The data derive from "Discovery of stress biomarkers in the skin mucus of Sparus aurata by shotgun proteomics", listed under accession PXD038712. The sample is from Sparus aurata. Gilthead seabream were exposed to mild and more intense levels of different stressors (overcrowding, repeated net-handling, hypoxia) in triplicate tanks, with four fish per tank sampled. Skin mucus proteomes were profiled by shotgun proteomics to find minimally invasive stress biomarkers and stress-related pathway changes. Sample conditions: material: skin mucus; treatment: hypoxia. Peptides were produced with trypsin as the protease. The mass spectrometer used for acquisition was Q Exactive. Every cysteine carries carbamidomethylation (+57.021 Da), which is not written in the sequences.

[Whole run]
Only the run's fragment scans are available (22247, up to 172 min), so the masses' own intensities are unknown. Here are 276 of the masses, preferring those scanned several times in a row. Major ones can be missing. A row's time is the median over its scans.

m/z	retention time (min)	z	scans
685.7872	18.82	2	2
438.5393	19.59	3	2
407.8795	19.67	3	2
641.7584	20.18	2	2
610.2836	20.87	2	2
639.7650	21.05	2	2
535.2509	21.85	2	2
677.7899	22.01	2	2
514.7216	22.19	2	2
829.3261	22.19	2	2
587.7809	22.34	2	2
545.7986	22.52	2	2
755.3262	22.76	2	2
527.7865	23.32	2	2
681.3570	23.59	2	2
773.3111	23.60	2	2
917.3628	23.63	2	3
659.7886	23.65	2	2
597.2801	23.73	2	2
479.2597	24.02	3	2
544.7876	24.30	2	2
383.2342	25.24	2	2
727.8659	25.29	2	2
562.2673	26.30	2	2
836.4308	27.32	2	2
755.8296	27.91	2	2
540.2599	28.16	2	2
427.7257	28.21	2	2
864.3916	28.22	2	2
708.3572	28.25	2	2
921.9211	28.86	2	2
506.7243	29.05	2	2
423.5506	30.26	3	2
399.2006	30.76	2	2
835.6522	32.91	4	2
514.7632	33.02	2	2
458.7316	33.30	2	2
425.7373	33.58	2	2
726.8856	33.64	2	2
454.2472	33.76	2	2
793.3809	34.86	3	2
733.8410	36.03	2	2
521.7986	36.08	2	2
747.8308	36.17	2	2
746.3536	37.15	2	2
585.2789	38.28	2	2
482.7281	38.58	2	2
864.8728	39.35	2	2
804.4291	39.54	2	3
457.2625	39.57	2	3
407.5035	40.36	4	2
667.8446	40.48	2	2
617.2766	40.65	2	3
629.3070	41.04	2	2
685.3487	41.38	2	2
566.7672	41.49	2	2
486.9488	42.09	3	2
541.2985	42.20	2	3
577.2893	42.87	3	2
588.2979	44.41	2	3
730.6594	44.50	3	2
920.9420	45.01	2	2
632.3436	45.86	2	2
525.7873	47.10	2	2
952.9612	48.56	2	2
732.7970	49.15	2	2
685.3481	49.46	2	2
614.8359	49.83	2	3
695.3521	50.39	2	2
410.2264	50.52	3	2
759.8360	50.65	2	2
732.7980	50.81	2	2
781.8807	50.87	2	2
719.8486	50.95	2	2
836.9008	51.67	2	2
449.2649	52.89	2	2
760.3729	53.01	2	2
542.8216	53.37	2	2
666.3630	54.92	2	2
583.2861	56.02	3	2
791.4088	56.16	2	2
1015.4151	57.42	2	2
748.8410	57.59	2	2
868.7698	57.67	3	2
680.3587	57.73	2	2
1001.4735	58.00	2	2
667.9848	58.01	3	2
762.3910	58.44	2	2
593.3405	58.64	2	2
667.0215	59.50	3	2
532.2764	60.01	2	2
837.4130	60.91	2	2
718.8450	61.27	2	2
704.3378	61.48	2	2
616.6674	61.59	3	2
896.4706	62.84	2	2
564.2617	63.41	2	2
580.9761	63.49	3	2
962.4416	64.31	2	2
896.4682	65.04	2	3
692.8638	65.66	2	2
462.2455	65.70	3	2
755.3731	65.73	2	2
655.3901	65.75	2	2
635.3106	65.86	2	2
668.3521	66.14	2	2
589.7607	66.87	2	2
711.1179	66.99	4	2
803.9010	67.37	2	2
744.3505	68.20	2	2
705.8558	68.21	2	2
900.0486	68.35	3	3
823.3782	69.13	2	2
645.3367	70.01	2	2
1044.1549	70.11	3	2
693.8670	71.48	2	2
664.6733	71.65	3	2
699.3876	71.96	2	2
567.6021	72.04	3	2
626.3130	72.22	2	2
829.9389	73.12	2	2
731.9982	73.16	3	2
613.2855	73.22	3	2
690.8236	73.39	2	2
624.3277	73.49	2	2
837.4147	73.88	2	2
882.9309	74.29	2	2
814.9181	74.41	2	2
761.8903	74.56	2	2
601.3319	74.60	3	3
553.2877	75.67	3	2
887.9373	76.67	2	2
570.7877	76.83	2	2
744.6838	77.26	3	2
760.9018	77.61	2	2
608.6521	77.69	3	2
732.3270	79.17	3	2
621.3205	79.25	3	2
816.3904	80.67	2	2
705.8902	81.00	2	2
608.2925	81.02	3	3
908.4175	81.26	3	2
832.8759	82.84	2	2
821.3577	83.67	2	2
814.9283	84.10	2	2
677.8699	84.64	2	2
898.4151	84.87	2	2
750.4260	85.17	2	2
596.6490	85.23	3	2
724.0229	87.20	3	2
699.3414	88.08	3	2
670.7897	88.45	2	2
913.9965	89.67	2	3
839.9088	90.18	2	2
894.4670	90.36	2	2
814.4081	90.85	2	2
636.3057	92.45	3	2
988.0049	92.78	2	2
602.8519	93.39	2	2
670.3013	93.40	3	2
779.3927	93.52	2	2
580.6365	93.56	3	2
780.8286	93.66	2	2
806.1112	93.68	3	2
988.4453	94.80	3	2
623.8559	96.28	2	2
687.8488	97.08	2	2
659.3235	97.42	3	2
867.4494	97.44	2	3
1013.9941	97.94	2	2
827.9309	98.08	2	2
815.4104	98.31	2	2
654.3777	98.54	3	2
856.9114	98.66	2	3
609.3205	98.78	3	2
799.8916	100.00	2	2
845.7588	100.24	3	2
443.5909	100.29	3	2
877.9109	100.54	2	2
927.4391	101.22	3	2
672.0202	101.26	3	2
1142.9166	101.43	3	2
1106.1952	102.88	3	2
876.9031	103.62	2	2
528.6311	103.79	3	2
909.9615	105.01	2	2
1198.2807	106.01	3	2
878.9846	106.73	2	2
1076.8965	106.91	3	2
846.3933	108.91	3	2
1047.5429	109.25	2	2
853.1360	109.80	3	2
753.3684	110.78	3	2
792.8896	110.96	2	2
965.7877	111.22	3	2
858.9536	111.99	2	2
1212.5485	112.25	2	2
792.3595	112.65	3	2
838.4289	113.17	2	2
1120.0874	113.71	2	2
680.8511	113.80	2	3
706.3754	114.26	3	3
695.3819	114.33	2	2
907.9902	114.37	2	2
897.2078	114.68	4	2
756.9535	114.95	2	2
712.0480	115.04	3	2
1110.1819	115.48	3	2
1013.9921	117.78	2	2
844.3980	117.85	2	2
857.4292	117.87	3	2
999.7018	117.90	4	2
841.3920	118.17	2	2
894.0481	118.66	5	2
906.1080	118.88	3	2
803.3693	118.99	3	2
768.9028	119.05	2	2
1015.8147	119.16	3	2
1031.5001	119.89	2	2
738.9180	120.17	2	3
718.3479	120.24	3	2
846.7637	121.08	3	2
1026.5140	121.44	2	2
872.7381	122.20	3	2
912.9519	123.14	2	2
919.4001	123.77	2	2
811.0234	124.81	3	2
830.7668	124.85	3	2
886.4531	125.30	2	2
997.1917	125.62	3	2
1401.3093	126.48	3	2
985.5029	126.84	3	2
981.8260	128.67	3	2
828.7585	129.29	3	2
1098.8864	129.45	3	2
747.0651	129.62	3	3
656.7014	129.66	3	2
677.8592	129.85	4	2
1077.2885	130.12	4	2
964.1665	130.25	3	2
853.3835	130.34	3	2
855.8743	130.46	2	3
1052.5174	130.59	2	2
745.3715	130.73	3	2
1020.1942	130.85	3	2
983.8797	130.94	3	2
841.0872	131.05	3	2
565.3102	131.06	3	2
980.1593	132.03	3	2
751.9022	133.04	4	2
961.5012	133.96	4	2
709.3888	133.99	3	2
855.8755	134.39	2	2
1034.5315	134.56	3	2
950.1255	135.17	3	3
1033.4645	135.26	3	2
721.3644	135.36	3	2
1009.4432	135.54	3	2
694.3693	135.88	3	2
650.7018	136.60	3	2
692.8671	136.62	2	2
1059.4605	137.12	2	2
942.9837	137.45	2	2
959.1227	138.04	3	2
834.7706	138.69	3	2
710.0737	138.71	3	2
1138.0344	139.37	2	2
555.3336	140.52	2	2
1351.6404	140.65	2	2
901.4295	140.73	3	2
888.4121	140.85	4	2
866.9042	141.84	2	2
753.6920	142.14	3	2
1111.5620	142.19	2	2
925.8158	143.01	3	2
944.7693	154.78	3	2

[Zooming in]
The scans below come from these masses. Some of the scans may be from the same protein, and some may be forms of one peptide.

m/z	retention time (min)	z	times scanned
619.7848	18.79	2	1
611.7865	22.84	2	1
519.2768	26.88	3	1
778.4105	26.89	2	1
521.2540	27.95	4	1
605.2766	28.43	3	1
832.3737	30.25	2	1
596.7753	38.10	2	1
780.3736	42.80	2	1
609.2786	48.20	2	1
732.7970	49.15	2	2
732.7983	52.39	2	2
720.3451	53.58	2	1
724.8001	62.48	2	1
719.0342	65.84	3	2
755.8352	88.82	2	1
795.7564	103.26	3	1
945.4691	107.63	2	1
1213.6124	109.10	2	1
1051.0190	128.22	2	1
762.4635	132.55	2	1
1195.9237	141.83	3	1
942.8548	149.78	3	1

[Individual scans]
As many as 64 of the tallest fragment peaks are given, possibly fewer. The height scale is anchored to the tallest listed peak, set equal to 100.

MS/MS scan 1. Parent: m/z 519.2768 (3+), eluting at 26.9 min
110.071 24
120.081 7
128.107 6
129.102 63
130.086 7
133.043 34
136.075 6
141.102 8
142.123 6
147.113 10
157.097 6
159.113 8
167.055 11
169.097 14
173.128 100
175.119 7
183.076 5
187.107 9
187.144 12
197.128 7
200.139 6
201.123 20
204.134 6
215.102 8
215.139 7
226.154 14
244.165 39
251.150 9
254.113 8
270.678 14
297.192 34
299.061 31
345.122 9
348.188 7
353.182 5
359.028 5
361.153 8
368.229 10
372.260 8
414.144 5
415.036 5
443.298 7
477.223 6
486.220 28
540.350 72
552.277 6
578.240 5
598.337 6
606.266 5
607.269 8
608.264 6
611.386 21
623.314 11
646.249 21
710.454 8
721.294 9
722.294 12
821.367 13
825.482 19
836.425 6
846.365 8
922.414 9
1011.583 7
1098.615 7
Annotation: {"y(1) +K": 147.113, "y(2) +P": 244.165, "y(3) +K": 372.260, "y(4) +A": 443.298, "y(5) +P": 540.350, "y(5)(2+)": 270.678, "y(6) +A": 611.386, "y(7) +V": 710.454, "y(8) +D": 825.482, "y(10) +SV": 1011.583, "y(11) +S": 1098.615, "y(12)(2+) +P": 598.337, "b(2) +TV": 201.123, "b(3) +C": 361.153, "b(8)": 846.365, "y(1)-18": 129.102, "y(1)-17": 130.086, "y(2)-18": 226.154, "a(2)": 173.128, "internal PAK": 297.192, "internal CPS": 345.122, "internal APAK": 368.229, "internal PSSVD": 486.220, "imm. C(cam)": 133.043}
Sequence: TVCPSSVDVAPAKPK
Assignment confidence: confident, 99%
Other contenders: nothing close
Protein: Calpastatin (cast, A0A671UB68)
Likely co-fragmented peptide: LHETAAM[+15.9949]AAQHSMVDDGSGK, 4+, precursor 518.74. Ions: y(2) 204.134, b(2) 251.150, y(4) 348.188, b(5) 552.277, y(6) 578.240, b(6) 623.314

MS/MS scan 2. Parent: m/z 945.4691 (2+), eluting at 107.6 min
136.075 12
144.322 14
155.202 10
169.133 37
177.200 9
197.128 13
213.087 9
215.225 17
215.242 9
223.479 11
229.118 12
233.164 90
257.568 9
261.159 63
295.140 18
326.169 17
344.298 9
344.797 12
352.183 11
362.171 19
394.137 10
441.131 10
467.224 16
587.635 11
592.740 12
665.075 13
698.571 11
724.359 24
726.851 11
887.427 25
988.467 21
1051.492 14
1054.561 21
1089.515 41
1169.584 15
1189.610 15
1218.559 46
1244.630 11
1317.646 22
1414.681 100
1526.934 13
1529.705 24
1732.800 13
Annotation: {"y(3) +YER": 467.224, "y(6) +GTV": 724.359, "y(7) +Y": 887.427, "y(8) +T": 988.467, "y(9) +T": 1089.515, "y(10) +E": 1218.559, "y(12) +PV": 1414.681, "y(13) +D": 1529.705, "b(2) +LF": 261.159, "a(2)": 233.164, "internal PV-28": 169.133, "internal PV": 197.128, "internal DP": 213.087, "internal VE": 229.118, "internal PVE": 326.169, "internal FVD": 362.171, "imm. Y": 136.075}
Sequence: LFVDPVETTYGTVYER with an M+1 precursor
Assignment confidence: confident, 99%
Other contenders: nothing close
Protein: UBC core domain-containing protein (LOC115589783, A0A671TNC2)

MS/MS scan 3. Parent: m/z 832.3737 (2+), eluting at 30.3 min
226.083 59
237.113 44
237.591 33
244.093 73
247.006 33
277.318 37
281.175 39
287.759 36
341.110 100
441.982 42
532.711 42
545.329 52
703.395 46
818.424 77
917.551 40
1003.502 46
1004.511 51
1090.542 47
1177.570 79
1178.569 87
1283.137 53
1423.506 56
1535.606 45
Annotation: {"y(5)": 545.329, "y(7) +SA": 703.395, "y(8) +D": 818.424, "y(10) +NA": 1003.502, "y(11) +S": 1090.542, "y(12) +S": 1177.570, "b(2) +EN": 244.093, "b(2)-18": 226.083, "b(3)-18": 341.110, "y(10) 13C": 1004.511, "y(12) 13C": 1178.569}
Sequence: ENDQSSNADSAVEAVK
Assignment confidence: fairly confident, 90%
Other contenders: nothing close
Protein: La ribonucleoprotein 1B (larp1b, A0A671XEP1)

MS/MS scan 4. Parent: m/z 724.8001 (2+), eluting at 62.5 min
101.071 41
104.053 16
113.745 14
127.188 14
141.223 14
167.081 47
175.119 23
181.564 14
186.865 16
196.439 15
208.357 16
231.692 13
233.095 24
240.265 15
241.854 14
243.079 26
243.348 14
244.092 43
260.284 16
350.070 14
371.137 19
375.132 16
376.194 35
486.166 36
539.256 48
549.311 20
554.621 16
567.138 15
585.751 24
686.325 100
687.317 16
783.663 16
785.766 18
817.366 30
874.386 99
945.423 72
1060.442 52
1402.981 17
Annotation: {"y(1) +R": 175.119, "y(3) +SN": 376.194, "y(4) +Y": 539.256, "y(5) +F": 686.325, "y(6) +M": 817.366, "y(7) +G": 874.386, "y(8) +A": 945.423, "y(9) +D": 1060.442, "y(10)-18(2+)": 585.751, "b(2)-18": 243.079, "b(3)-18": 371.137, "b(4)-18": 486.166, "a(2)": 233.095, "internal QD": 244.092, "internal MQD": 375.132, "imm. Q": 101.071, "imm. M": 104.053}
Sequence: EMQDAGMFYSNR
Assignment confidence: confident, 99%
Other contenders: nothing close
Protein: Adenylyl cyclase-associated protein (CAP1, A0A671U7N5)

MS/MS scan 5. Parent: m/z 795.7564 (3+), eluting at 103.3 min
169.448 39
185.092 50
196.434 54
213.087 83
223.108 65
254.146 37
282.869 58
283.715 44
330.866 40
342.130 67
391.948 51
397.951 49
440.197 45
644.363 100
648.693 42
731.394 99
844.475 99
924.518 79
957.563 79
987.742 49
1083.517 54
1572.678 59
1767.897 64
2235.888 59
Annotation: none made
Sequence: none found

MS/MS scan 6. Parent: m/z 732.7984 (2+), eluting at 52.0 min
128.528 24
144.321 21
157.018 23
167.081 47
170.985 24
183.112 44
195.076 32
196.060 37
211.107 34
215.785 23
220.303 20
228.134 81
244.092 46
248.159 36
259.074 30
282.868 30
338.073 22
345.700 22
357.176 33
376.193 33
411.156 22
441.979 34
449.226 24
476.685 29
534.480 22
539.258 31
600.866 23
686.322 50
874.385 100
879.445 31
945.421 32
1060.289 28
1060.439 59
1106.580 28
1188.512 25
Against scan 4, this peptide measures about 16.00 Da heavier. The peaks in common include that scan's y(3), y(4), y(5), y(7), y(8) and y(9).
Annotation: {"y(3) +SNR": 376.193, "y(4) +Y": 539.258, "y(5) +F": 686.322, "y(7) +GM": 874.385, "y(8) +A": 945.421, "y(9) +D": 1060.439, "y(10) +Q": 1188.512, "b(2)-18": 259.074, "internal DAG": 244.092}
Sequence: EM[+15.9949]QDAGMFYSNR
Assignment confidence: confident, 99%
Other contenders: nothing close
Protein: Adenylyl cyclase-associated protein (CAP1, A0A671U7N5)

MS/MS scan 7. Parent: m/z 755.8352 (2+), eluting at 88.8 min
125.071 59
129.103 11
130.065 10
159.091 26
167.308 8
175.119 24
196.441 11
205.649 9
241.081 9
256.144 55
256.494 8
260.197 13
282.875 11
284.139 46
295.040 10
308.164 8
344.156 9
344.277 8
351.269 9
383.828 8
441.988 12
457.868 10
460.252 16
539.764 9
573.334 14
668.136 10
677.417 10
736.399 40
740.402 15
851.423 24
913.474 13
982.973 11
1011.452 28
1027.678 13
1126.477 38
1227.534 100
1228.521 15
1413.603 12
Annotation: {"y(1) +R": 175.119, "y(4) +AVD": 460.252, "y(5) +L": 573.334, "y(6) +Y": 736.399, "y(7) +D": 851.423, "y(8) +C": 1011.452, "y(9) +D": 1126.477, "y(10) +T": 1227.534, "y(11) +W": 1413.603, "b(2) +PW": 284.139, "a(2)": 256.144, "imm. W": 159.091}
Sequence: PWTDCDYLAVDR
Assignment confidence: confident, 99%
Other contenders: nothing close
Protein: Cystatin kininogen-type domain-containing protein (kng1, A0A671TP38)

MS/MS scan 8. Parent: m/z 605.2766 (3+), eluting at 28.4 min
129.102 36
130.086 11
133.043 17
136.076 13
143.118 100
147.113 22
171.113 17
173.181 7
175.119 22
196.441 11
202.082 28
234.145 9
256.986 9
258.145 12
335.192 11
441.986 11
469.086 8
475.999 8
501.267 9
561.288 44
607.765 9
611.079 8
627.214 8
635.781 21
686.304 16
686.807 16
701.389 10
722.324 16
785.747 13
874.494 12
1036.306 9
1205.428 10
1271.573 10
Annotation: {"y(1) +K": 147.113, "y(2) +S": 234.145, "y(3) +T": 335.192, "y(5) +PE": 561.288, "y(11)(2+)": 635.781, "y(12)(2+) +T": 686.304, "b(2) +GI": 171.113, "b(3) +S": 258.145, "y(1)-18": 129.102, "y(1)-17": 130.086, "a(2)": 143.118, "internal SN": 202.082, "imm. C(cam)": 133.043, "y(12)(2+) 13C": 686.807}
Sequence: GISNATGGCCFKPETSK
Assignment confidence: confident, 99%
Other contenders: nothing close
Protein: UBC core domain-containing protein (LOC115589783, A0A671TNC2)

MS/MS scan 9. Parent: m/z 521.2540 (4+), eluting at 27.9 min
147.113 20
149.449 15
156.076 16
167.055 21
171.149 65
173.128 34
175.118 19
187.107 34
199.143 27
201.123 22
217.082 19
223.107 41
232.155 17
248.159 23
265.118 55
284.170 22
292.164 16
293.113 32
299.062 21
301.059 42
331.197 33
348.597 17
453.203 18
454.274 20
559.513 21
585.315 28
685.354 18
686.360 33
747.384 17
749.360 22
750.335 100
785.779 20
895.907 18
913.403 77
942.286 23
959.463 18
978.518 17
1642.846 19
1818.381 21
Annotation: {"y(1) +K": 147.113, "y(2) +H": 284.170, "y(4) +VA": 454.274, "y(5) +M": 585.315, "y(6) +T": 686.360, "y(9) +GDT": 959.463, "b(2) +VV": 199.143, "a(2)": 171.149}
Sequence: VVSDHLQENTGDTTMVAHK
Assignment confidence: fairly confident, 90%
Other contenders: nothing close
Protein: Protein phosphatase 1E (PPM1E, A0A671ULI0)

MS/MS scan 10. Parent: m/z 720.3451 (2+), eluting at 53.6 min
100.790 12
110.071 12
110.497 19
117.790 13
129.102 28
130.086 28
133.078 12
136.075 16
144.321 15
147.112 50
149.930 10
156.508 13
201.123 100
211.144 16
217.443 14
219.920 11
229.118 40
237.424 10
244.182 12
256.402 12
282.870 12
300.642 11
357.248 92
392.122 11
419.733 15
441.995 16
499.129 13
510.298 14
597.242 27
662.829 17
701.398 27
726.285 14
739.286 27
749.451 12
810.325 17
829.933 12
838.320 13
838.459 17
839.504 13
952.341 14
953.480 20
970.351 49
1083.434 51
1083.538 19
Annotation: {"y(1) +K": 147.112, "y(3) +PL": 357.248, "y(6) +ACI": 701.398, "y(7) +H": 838.459, "y(7)(2+)": 419.733, "y(8) +D": 953.480, "y(11)(2+) +LEE": 662.829, "b(2) +DL": 229.118, "b(6)": 739.286, "b(7) +A": 810.325, "b(8) +C": 970.351, "b(9) +I": 1083.434, "y(1)-18": 129.102, "y(1)-17": 130.086, "b(8)-18": 952.341, "a(2)": 201.123, "internal IP": 211.144, "imm. H": 110.071}
Sequence: DLEEDHACIPLK
Assignment confidence: confident, 99%
Other contenders: nothing close
Protein: Elongation factor 2 (EEF2, A0A671UK57)

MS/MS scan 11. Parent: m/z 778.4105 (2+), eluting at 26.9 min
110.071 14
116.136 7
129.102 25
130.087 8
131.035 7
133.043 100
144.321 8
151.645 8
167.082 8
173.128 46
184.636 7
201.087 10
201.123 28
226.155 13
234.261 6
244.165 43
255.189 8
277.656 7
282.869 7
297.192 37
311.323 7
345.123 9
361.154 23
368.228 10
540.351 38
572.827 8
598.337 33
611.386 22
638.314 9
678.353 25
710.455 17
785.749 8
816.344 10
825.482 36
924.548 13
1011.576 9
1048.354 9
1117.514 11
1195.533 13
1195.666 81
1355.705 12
Same neutral mass as scan 1, in a different charge state and at about the same time. The peaks in common include scan 1's b(3), y(2), y(5), y(6), y(7), y(8), y(10) and y(12)(2+).
Annotation: {"y(2) +PK": 244.165, "y(5) +PAK": 540.351, "y(6) +A": 611.386, "y(7) +V": 710.455, "y(8) +D": 825.482, "y(9) +V": 924.548, "y(10) +S": 1011.576, "y(12) +PS": 1195.666, "y(12)(2+)": 598.337, "y(13) +C": 1355.705, "y(13)(2+)": 678.353, "b(2) +TV": 201.123, "b(3) +C": 361.154, "y(1)-18": 129.102, "y(1)-17": 130.087, "y(2)-18": 226.155, "a(2)": 173.128, "internal PAK": 297.192, "internal CPS": 345.123, "internal APAK": 368.228, "imm. C(cam)": 133.043}
Sequence: TVCPSSVDVAPAKPK
Assignment confidence: confident, 99%
Other contenders: nothing close
Protein: Calpastatin (cast, A0A671UB68)

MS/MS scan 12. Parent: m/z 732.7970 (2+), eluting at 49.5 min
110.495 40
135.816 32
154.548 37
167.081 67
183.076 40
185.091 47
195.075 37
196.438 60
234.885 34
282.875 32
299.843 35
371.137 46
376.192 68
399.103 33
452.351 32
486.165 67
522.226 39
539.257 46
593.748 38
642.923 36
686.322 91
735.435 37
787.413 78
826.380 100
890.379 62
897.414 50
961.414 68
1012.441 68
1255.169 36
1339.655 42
The same precursor as scan 6, but 2 min earlier. A modification may sit on another residue here, which would move the fragments between the two sites. Shared peaks include that scan's y(3), y(4) and y(5).
Annotation: {"y(3) +SNR": 376.192, "y(4) +Y": 539.257, "y(5) +F": 686.322, "y(7) +GM[+15.9949]": 890.379, "y(8) +A": 961.414, "y(4)-17": 522.226, "y(7)-64": 826.380, "y(8)-64": 897.414, "y(9)-64": 1012.441, "y(10)-18(2+)": 593.748, "b(3)-18": 371.137, "b(4)-18": 486.165}
Sequence: EMQDAGM[+15.9949]FYSNR
Assignment confidence: fairly confident, 90%
Other contenders: nothing close
Protein: Adenylyl cyclase-associated protein (CAP1, A0A671U7N5)

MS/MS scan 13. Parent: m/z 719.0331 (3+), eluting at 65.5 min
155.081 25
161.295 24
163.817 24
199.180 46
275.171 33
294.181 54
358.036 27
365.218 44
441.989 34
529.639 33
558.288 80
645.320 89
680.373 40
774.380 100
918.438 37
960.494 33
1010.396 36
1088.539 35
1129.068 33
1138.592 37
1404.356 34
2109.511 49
Annotation: {"y(2) +QK": 275.171, "y(5) +PAD": 558.288, "y(6) +S": 645.320, "y(8) +CL": 918.438, "y(10) +AV": 1088.539, "b(7)": 774.380, "b(11)": 1138.592, "internal VPP": 294.181, "internal AVPP": 365.218}
Sequence: KVESCAVPPVAVCLSPADQK
Assignment confidence: fairly confident, 90%
Other contenders: nothing close
Protein: Calpastatin (cast, A0A671UB68)

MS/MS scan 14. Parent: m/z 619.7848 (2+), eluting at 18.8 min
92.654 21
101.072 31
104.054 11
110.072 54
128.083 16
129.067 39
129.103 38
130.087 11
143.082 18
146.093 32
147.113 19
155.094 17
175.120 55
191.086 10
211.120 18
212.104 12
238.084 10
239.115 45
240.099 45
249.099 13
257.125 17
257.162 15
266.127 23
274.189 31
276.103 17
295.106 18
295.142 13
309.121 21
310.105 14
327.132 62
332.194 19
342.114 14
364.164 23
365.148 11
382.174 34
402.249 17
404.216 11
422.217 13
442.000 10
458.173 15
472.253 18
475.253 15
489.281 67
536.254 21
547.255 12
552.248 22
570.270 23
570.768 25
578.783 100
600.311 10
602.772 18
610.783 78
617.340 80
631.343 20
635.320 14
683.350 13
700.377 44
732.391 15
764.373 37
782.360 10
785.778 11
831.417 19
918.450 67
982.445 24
Annotation: {"y(1) +R": 175.120, "y(2) +V": 274.189, "y(3) +Q": 402.249, "y(4) +S": 489.281, "y(5) +Q": 617.340, "y(6) +M[+15.9949]": 764.373, "y(8) +SM": 982.445, "b(2) +QQ": 257.125, "y(2)-17": 257.162, "y(4)-17": 472.253, "y(5)-17": 600.311, "y(6)-64": 700.377, "y(7)-64": 831.417, "y(8)-64": 918.450, "b(2)-18": 239.115, "b(2)-17": 240.099, "b(3)-17": 327.132, "b(4)-17": 458.173, "a(1)": 101.072, "precursor-18(2+)": 610.783, "imm. M": 104.054}
Sequence: QQSMM[+15.9949]QSQVR
Assignment confidence: confident, 99%
Other contenders: nothing close
Protein: LIM and SH3 domain protein 1 (LASP1, A0A671W8L0)

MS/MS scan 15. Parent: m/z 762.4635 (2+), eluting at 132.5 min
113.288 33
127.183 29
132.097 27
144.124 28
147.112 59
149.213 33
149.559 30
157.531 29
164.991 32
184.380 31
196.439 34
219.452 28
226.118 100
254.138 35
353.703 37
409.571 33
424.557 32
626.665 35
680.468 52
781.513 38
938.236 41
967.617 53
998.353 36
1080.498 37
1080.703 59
Annotation: {"y(1) +K": 147.112, "y(6)": 680.468, "y(7) +T": 781.513, "y(9) +SV": 967.617, "y(10) +L": 1080.703}
Sequence: AFPQLSVTPPLLLK
Assignment confidence: fairly confident, 90%
Other contenders: nothing close
Protein: UBC core domain-containing protein (LOC115589783, A0A671TNC2)

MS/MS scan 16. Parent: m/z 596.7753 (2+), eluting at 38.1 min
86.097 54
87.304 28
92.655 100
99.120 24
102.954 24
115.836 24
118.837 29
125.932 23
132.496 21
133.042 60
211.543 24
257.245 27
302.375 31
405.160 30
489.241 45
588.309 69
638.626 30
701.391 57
Annotation: {"y(4)": 489.241, "y(5) +V": 588.309, "y(6) +L": 701.391, "internal CML": 405.160, "imm. L/I": 86.097, "imm. C(cam)": 133.042}
Sequence: AECMLVQADR
Assignment confidence: fairly confident, 90%
Other contenders: nothing close
Protein: Plastin-3 (LOC115568982, A0A671WPF7)

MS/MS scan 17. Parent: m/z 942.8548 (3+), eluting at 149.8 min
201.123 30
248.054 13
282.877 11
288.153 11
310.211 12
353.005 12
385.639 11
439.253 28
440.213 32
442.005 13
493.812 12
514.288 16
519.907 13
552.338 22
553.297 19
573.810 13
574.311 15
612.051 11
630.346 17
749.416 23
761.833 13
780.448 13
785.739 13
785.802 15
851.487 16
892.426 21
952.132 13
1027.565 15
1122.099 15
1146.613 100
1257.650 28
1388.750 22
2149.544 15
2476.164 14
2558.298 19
Annotation: {"y(6)": 749.416, "y(10)": 1146.613, "y(10)(2+)": 573.810, "b(2) +SI": 201.123, "b(3) +S": 288.153, "b(10)": 1027.565, "y(11)-17": 1257.650, "internal IPV": 310.211, "internal PVLE": 439.253, "internal PVLEL": 552.338, "y(10)(2+) 13C": 574.311}
Sequence: SISTSIPVLELIDALQPNSVNFELVK
Assignment confidence: tentative, 60%
Other contenders: another sequence or form - tentative, 40%
Protein: Plastin-3 (LOC115568982, A0A671WPF7), if the peptide is right

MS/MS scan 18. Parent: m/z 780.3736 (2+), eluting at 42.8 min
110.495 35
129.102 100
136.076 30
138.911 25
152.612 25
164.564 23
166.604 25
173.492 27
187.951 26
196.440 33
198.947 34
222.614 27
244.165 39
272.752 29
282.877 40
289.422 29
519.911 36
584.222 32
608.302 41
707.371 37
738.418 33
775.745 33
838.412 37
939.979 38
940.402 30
Annotation: {"y(2) +PK": 244.165, "y(6)": 608.302, "y(7) +V": 707.371, "y(8) +M": 838.412, "y(1)-18": 129.102, "imm. Y": 136.076}
Sequence: VDKSEYMVGSYGPK
Assignment confidence: fairly confident, 90%
Other contenders: nothing close
Protein: Rho GDP-dissociation inhibitor 1 (ARHGDIA, A0A671YPH1)

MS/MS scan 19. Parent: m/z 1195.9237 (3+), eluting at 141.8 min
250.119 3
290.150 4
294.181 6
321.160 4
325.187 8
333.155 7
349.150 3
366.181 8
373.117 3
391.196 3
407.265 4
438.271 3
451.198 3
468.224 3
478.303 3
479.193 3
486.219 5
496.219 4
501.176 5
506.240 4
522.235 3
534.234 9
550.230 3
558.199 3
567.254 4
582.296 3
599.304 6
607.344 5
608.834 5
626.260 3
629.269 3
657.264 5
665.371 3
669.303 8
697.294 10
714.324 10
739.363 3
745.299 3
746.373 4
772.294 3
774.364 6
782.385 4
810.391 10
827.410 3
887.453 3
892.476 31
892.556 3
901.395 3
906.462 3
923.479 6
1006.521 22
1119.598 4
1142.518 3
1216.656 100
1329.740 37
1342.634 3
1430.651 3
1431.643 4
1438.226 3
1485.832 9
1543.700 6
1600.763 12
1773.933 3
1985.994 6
Annotation: {"y(2) +FK": 294.181, "y(3) +L": 407.265, "y(4) +A": 478.303, "y(5) +E": 607.344, "y(8) +PST": 892.476, "y(9) +N": 1006.521, "y(10) +I": 1119.598, "y(11) +P": 1216.656, "y(11)(2+)": 608.834, "y(12) +L": 1329.740, "y(12)(2+)": 665.371, "y(14) +GV": 1485.832, "y(16) +CQ": 1773.933, "y(18) +PD": 1985.994, "b(3) +FAF": 366.181, "b(6) +ANY": 714.324, "b(7) +I": 827.410, "b(14)": 1600.763, "b(5)-17": 534.234, "b(6)-17": 697.294, "internal AFA": 290.150, "internal PIN": 325.187, "internal FAN": 333.155, "internal ANY": 349.150, "internal PDC": 373.117, "internal NYI": 391.196, "internal LPIN": 438.271, "internal PSTEA": 486.219, "internal FANY": 496.219, "internal PDCQ": 501.176, "internal PDCQG": 558.199, "internal PSTEAL": 599.304, "internal PDCQGV": 657.264}
Sequence: FAFANYINSSLEKDPDCQGVLPINPSTEALFK
Assignment confidence: fairly confident, 90%
Other contenders: nothing close
Protein: Plastin-3 (LOC115568982, A0A671WPF7)

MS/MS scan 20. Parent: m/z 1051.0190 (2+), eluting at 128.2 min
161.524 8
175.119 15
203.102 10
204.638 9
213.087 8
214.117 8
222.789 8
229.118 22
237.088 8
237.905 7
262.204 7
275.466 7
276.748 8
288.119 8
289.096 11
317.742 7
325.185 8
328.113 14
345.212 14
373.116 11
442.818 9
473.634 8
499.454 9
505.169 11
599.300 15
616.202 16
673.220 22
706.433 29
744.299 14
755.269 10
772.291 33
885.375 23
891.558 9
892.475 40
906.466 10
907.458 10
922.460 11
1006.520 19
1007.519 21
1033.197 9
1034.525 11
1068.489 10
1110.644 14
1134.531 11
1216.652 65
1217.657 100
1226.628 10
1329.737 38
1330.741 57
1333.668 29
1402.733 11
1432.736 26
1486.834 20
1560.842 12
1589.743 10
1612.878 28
Against scan 19, this peptide measures about 1484.73 Da lighter. Recurring here: scan 19's y(8), y(9), y(11) and y(12).
Annotation: {"y(8)": 892.475, "y(9) +N": 1006.520, "y(11) +PI": 1216.652, "y(12) +L": 1329.737, "b(2) +DP": 213.087, "b(3) +D": 328.113, "b(5) +CQ": 616.202, "b(6) +G": 673.220, "b(7) +V": 772.291, "b(8) +L": 885.375, "b(7)-17": 755.269, "a(7)": 744.299, "internal PIN": 325.185, "internal PDC": 373.116, "internal PSTEAL": 599.300, "y(9) 13C": 1007.519, "y(12) 13C": 1330.741}
Sequence: DPDCQGVLPINPSTEALFK
Assignment confidence: fairly confident, 90%
Other contenders: nothing close
Protein: Plastin-3 (LOC115568982, A0A671WPF7)

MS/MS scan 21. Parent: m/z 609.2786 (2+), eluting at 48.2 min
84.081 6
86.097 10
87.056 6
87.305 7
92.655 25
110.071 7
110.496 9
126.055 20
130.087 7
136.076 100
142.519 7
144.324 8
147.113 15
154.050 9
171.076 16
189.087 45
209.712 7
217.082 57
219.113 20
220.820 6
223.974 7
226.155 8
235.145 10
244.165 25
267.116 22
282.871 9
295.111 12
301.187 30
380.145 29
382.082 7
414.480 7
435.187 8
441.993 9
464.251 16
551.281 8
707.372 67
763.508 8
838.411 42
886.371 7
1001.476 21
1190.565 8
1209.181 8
Against scan 18, the neutral mass is about 342.19 Da lighter. Shared peaks include that scan's y(2), y(7) and y(8).
Annotation: {"y(1) +K": 147.113, "y(2) +P": 244.165, "y(3) +G": 301.187, "y(4) +Y": 464.251, "y(5) +S": 551.281, "y(7) +VG": 707.372, "y(8) +M": 838.411, "y(9) +Y": 1001.476, "b(2) +SE": 217.082, "b(3) +Y": 380.145, "y(1)-17": 130.087, "y(2)-18": 226.155, "a(2)": 189.087, "internal YM-28": 267.116, "internal YM": 295.111, "imm. K-17": 84.081, "imm. Y": 136.076}
Sequence: SEYMVGSYGPK
Assignment confidence: confident, 99%
Other contenders: nothing close
Protein: Rho GDP-dissociation inhibitor 1 (ARHGDIA, A0A671YPH1)

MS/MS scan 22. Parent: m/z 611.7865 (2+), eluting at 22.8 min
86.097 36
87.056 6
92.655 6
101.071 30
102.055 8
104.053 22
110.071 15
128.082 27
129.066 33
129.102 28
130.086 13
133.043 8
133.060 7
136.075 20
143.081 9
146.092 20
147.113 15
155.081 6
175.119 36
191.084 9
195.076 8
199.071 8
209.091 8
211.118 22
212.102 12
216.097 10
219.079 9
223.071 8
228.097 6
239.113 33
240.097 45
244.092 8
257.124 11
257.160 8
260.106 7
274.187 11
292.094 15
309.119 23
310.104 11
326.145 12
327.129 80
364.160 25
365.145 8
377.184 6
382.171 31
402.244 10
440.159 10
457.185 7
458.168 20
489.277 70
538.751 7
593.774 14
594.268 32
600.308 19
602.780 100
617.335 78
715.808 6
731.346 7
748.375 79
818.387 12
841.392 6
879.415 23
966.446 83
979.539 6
Relative to scan 14, this peptide measures about 16.00 Da lighter. Recurring here: that scan's b(2), y(1), y(2), y(3), y(4) and y(5). Moved by the same mass: that scan's y(6) to 748.375, y(8) to 966.446.
Annotation: {"y(1) +R": 175.119, "y(2) +V": 274.187, "y(3) +Q": 402.244, "y(4) +S": 489.277, "y(5) +Q": 617.335, "y(6) +M": 748.375, "y(7) +M": 879.415, "y(8) +S": 966.446, "b(2) +QQ": 257.124, "y(2)-17": 257.160, "y(5)-17": 600.308, "y(6)-17": 731.346, "y(9)-18(2+)": 538.751, "b(2)-18": 239.113, "b(2)-17": 240.097, "b(3)-18": 326.145, "b(3)-17": 327.129, "b(4)-18": 457.185, "b(4)-17": 458.168, "a(1)": 101.071, "precursor-18(2+)": 602.780, "internal SM-28": 191.084, "internal QS": 216.097, "internal SM": 219.079, "internal MQ": 260.106, "imm. M": 104.053}
Sequence: QQSMMQSQVR
Assignment confidence: confident, 99%
Other contenders: nothing close
Protein: LIM and SH3 domain protein 1 (LASP1, A0A671W8L0)

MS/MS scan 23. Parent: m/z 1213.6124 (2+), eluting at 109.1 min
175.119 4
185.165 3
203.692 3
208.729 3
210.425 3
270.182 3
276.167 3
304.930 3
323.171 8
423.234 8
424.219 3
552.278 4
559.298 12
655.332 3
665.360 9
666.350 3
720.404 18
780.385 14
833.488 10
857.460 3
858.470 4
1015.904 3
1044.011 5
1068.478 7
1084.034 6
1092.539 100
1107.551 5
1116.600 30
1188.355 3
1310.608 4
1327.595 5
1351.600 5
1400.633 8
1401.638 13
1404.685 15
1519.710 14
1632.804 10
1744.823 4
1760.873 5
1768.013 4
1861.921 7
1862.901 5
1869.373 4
Annotation: {"y(1) +R": 175.119, "y(2) +T": 276.167, "y(3) +F": 423.234, "y(6) +PTV": 720.404, "y(7) +L": 833.488, "y(10) +PGE": 1116.600, "y(12) +CQ": 1404.685, "y(13) +D": 1519.710, "y(14) +I": 1632.804, "y(15) +Q": 1760.873, "y(16) +T": 1861.921, "y(18)(2+) +PQ": 1044.011, "y(19)(2+) +P": 1092.539, "b(6)": 666.350, "b(11)": 1310.608, "y(19)-17(2+)": 1084.034, "internal PPQ": 323.171, "internal PPQT": 424.219, "internal PPQTQ": 552.278, "internal PPQTQI": 665.360}
Sequence: LEPPQTQIDCQPGELPTVFTR
Assignment confidence: fairly confident, 90%
Other contenders: nothing close
Protein: Cystatin kininogen-type domain-containing protein (kng1, A0A671TP38)
Likely co-fragmented peptide: IVGIGYNCM[+15.9949]PNGCDGQLPWTR, 2+, precursor 1212.55. Ions: b(3) 270.182, y(4) 559.298, y(7) 857.460, y(12) 1400.633

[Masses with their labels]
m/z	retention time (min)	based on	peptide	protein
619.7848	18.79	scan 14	QQSMM[+15.9949]QSQVR	LASP1
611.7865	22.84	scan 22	QQSMMQSQVR	LASP1
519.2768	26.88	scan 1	TVCPSSVDVAPAKPK	cast
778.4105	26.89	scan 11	TVCPSSVDVAPAKPK	cast
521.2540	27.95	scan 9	VVSDHLQENTGDTTMVAHK	PPM1E
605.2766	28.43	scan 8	GISNATGGCCFKPETSK	UBC core domain-containing protein (A0A671TNC2)
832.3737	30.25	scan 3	ENDQSSNADSAVEAVK	larp1b
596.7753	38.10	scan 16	AECMLVQADR	Plastin-3 (A0A671WPF7)
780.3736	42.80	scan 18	VDKSEYMVGSYGPK	ARHGDIA
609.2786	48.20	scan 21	SEYMVGSYGPK	ARHGDIA
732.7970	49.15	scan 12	EMQDAGM[+15.9949]FYSNR	CAP1
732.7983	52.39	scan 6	EM[+15.9949]QDAGMFYSNR	CAP1
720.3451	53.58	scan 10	DLEEDHACIPLK	EEF2
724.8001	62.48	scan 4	EMQDAGMFYSNR	CAP1
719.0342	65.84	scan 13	KVESCAVPPVAVCLSPADQK	cast
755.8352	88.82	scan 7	PWTDCDYLAVDR	kng1
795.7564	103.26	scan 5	unknown	-
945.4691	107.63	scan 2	LFVDPVETTYGTVYER with an M+1 precursor	UBC core domain-containing protein (A0A671TNC2)
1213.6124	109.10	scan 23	LEPPQTQIDCQPGELPTVFTR	kng1
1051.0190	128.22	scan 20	DPDCQGVLPINPSTEALFK	Plastin-3 (A0A671WPF7)
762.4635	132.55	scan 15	AFPQLSVTPPLLLK	UBC core domain-containing protein (A0A671TNC2)
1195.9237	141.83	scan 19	FAFANYINSSLEKDPDCQGVLPINPSTEALFK	Plastin-3 (A0A671WPF7)
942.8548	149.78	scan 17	SISTSIPVLELIDALQPNSVNFELVK (uncertain)	Plastin-3 (A0A671WPF7), if the peptide is right

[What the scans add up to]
- Scans 1, 11 and 13: 2 peptides of Calpastatin (cast, A0A671UB68). These scans cover residues 495-514 and 687-701 of its 1045 residues.
- Scans 2, 8 and 15: 3 peptides of UBC core domain-containing protein (LOC115589783, A0A671TNC2). These scans cover residues 154-167, 415-431 and 686-701 of its 747 residues.
- Scans 7 and 23: 2 peptides of Cystatin kininogen-type domain-containing protein (kng1, A0A671TP38). These scans cover residues 98-109 and 244-264 of its 380 residues.
- Scans 16, 19 and 20: 3 peptides of Plastin-3 (LOC115568982, A0A671WPF7). These scans cover residues 105-136 and 321-330 of its 612 residues. Scan 17 may belong here too.
- Scans 18 and 21: 2 peptides of Rho GDP-dissociation inhibitor 1 (ARHGDIA, A0A671YPH1). These scans cover residues 139-152 of its 204 residues.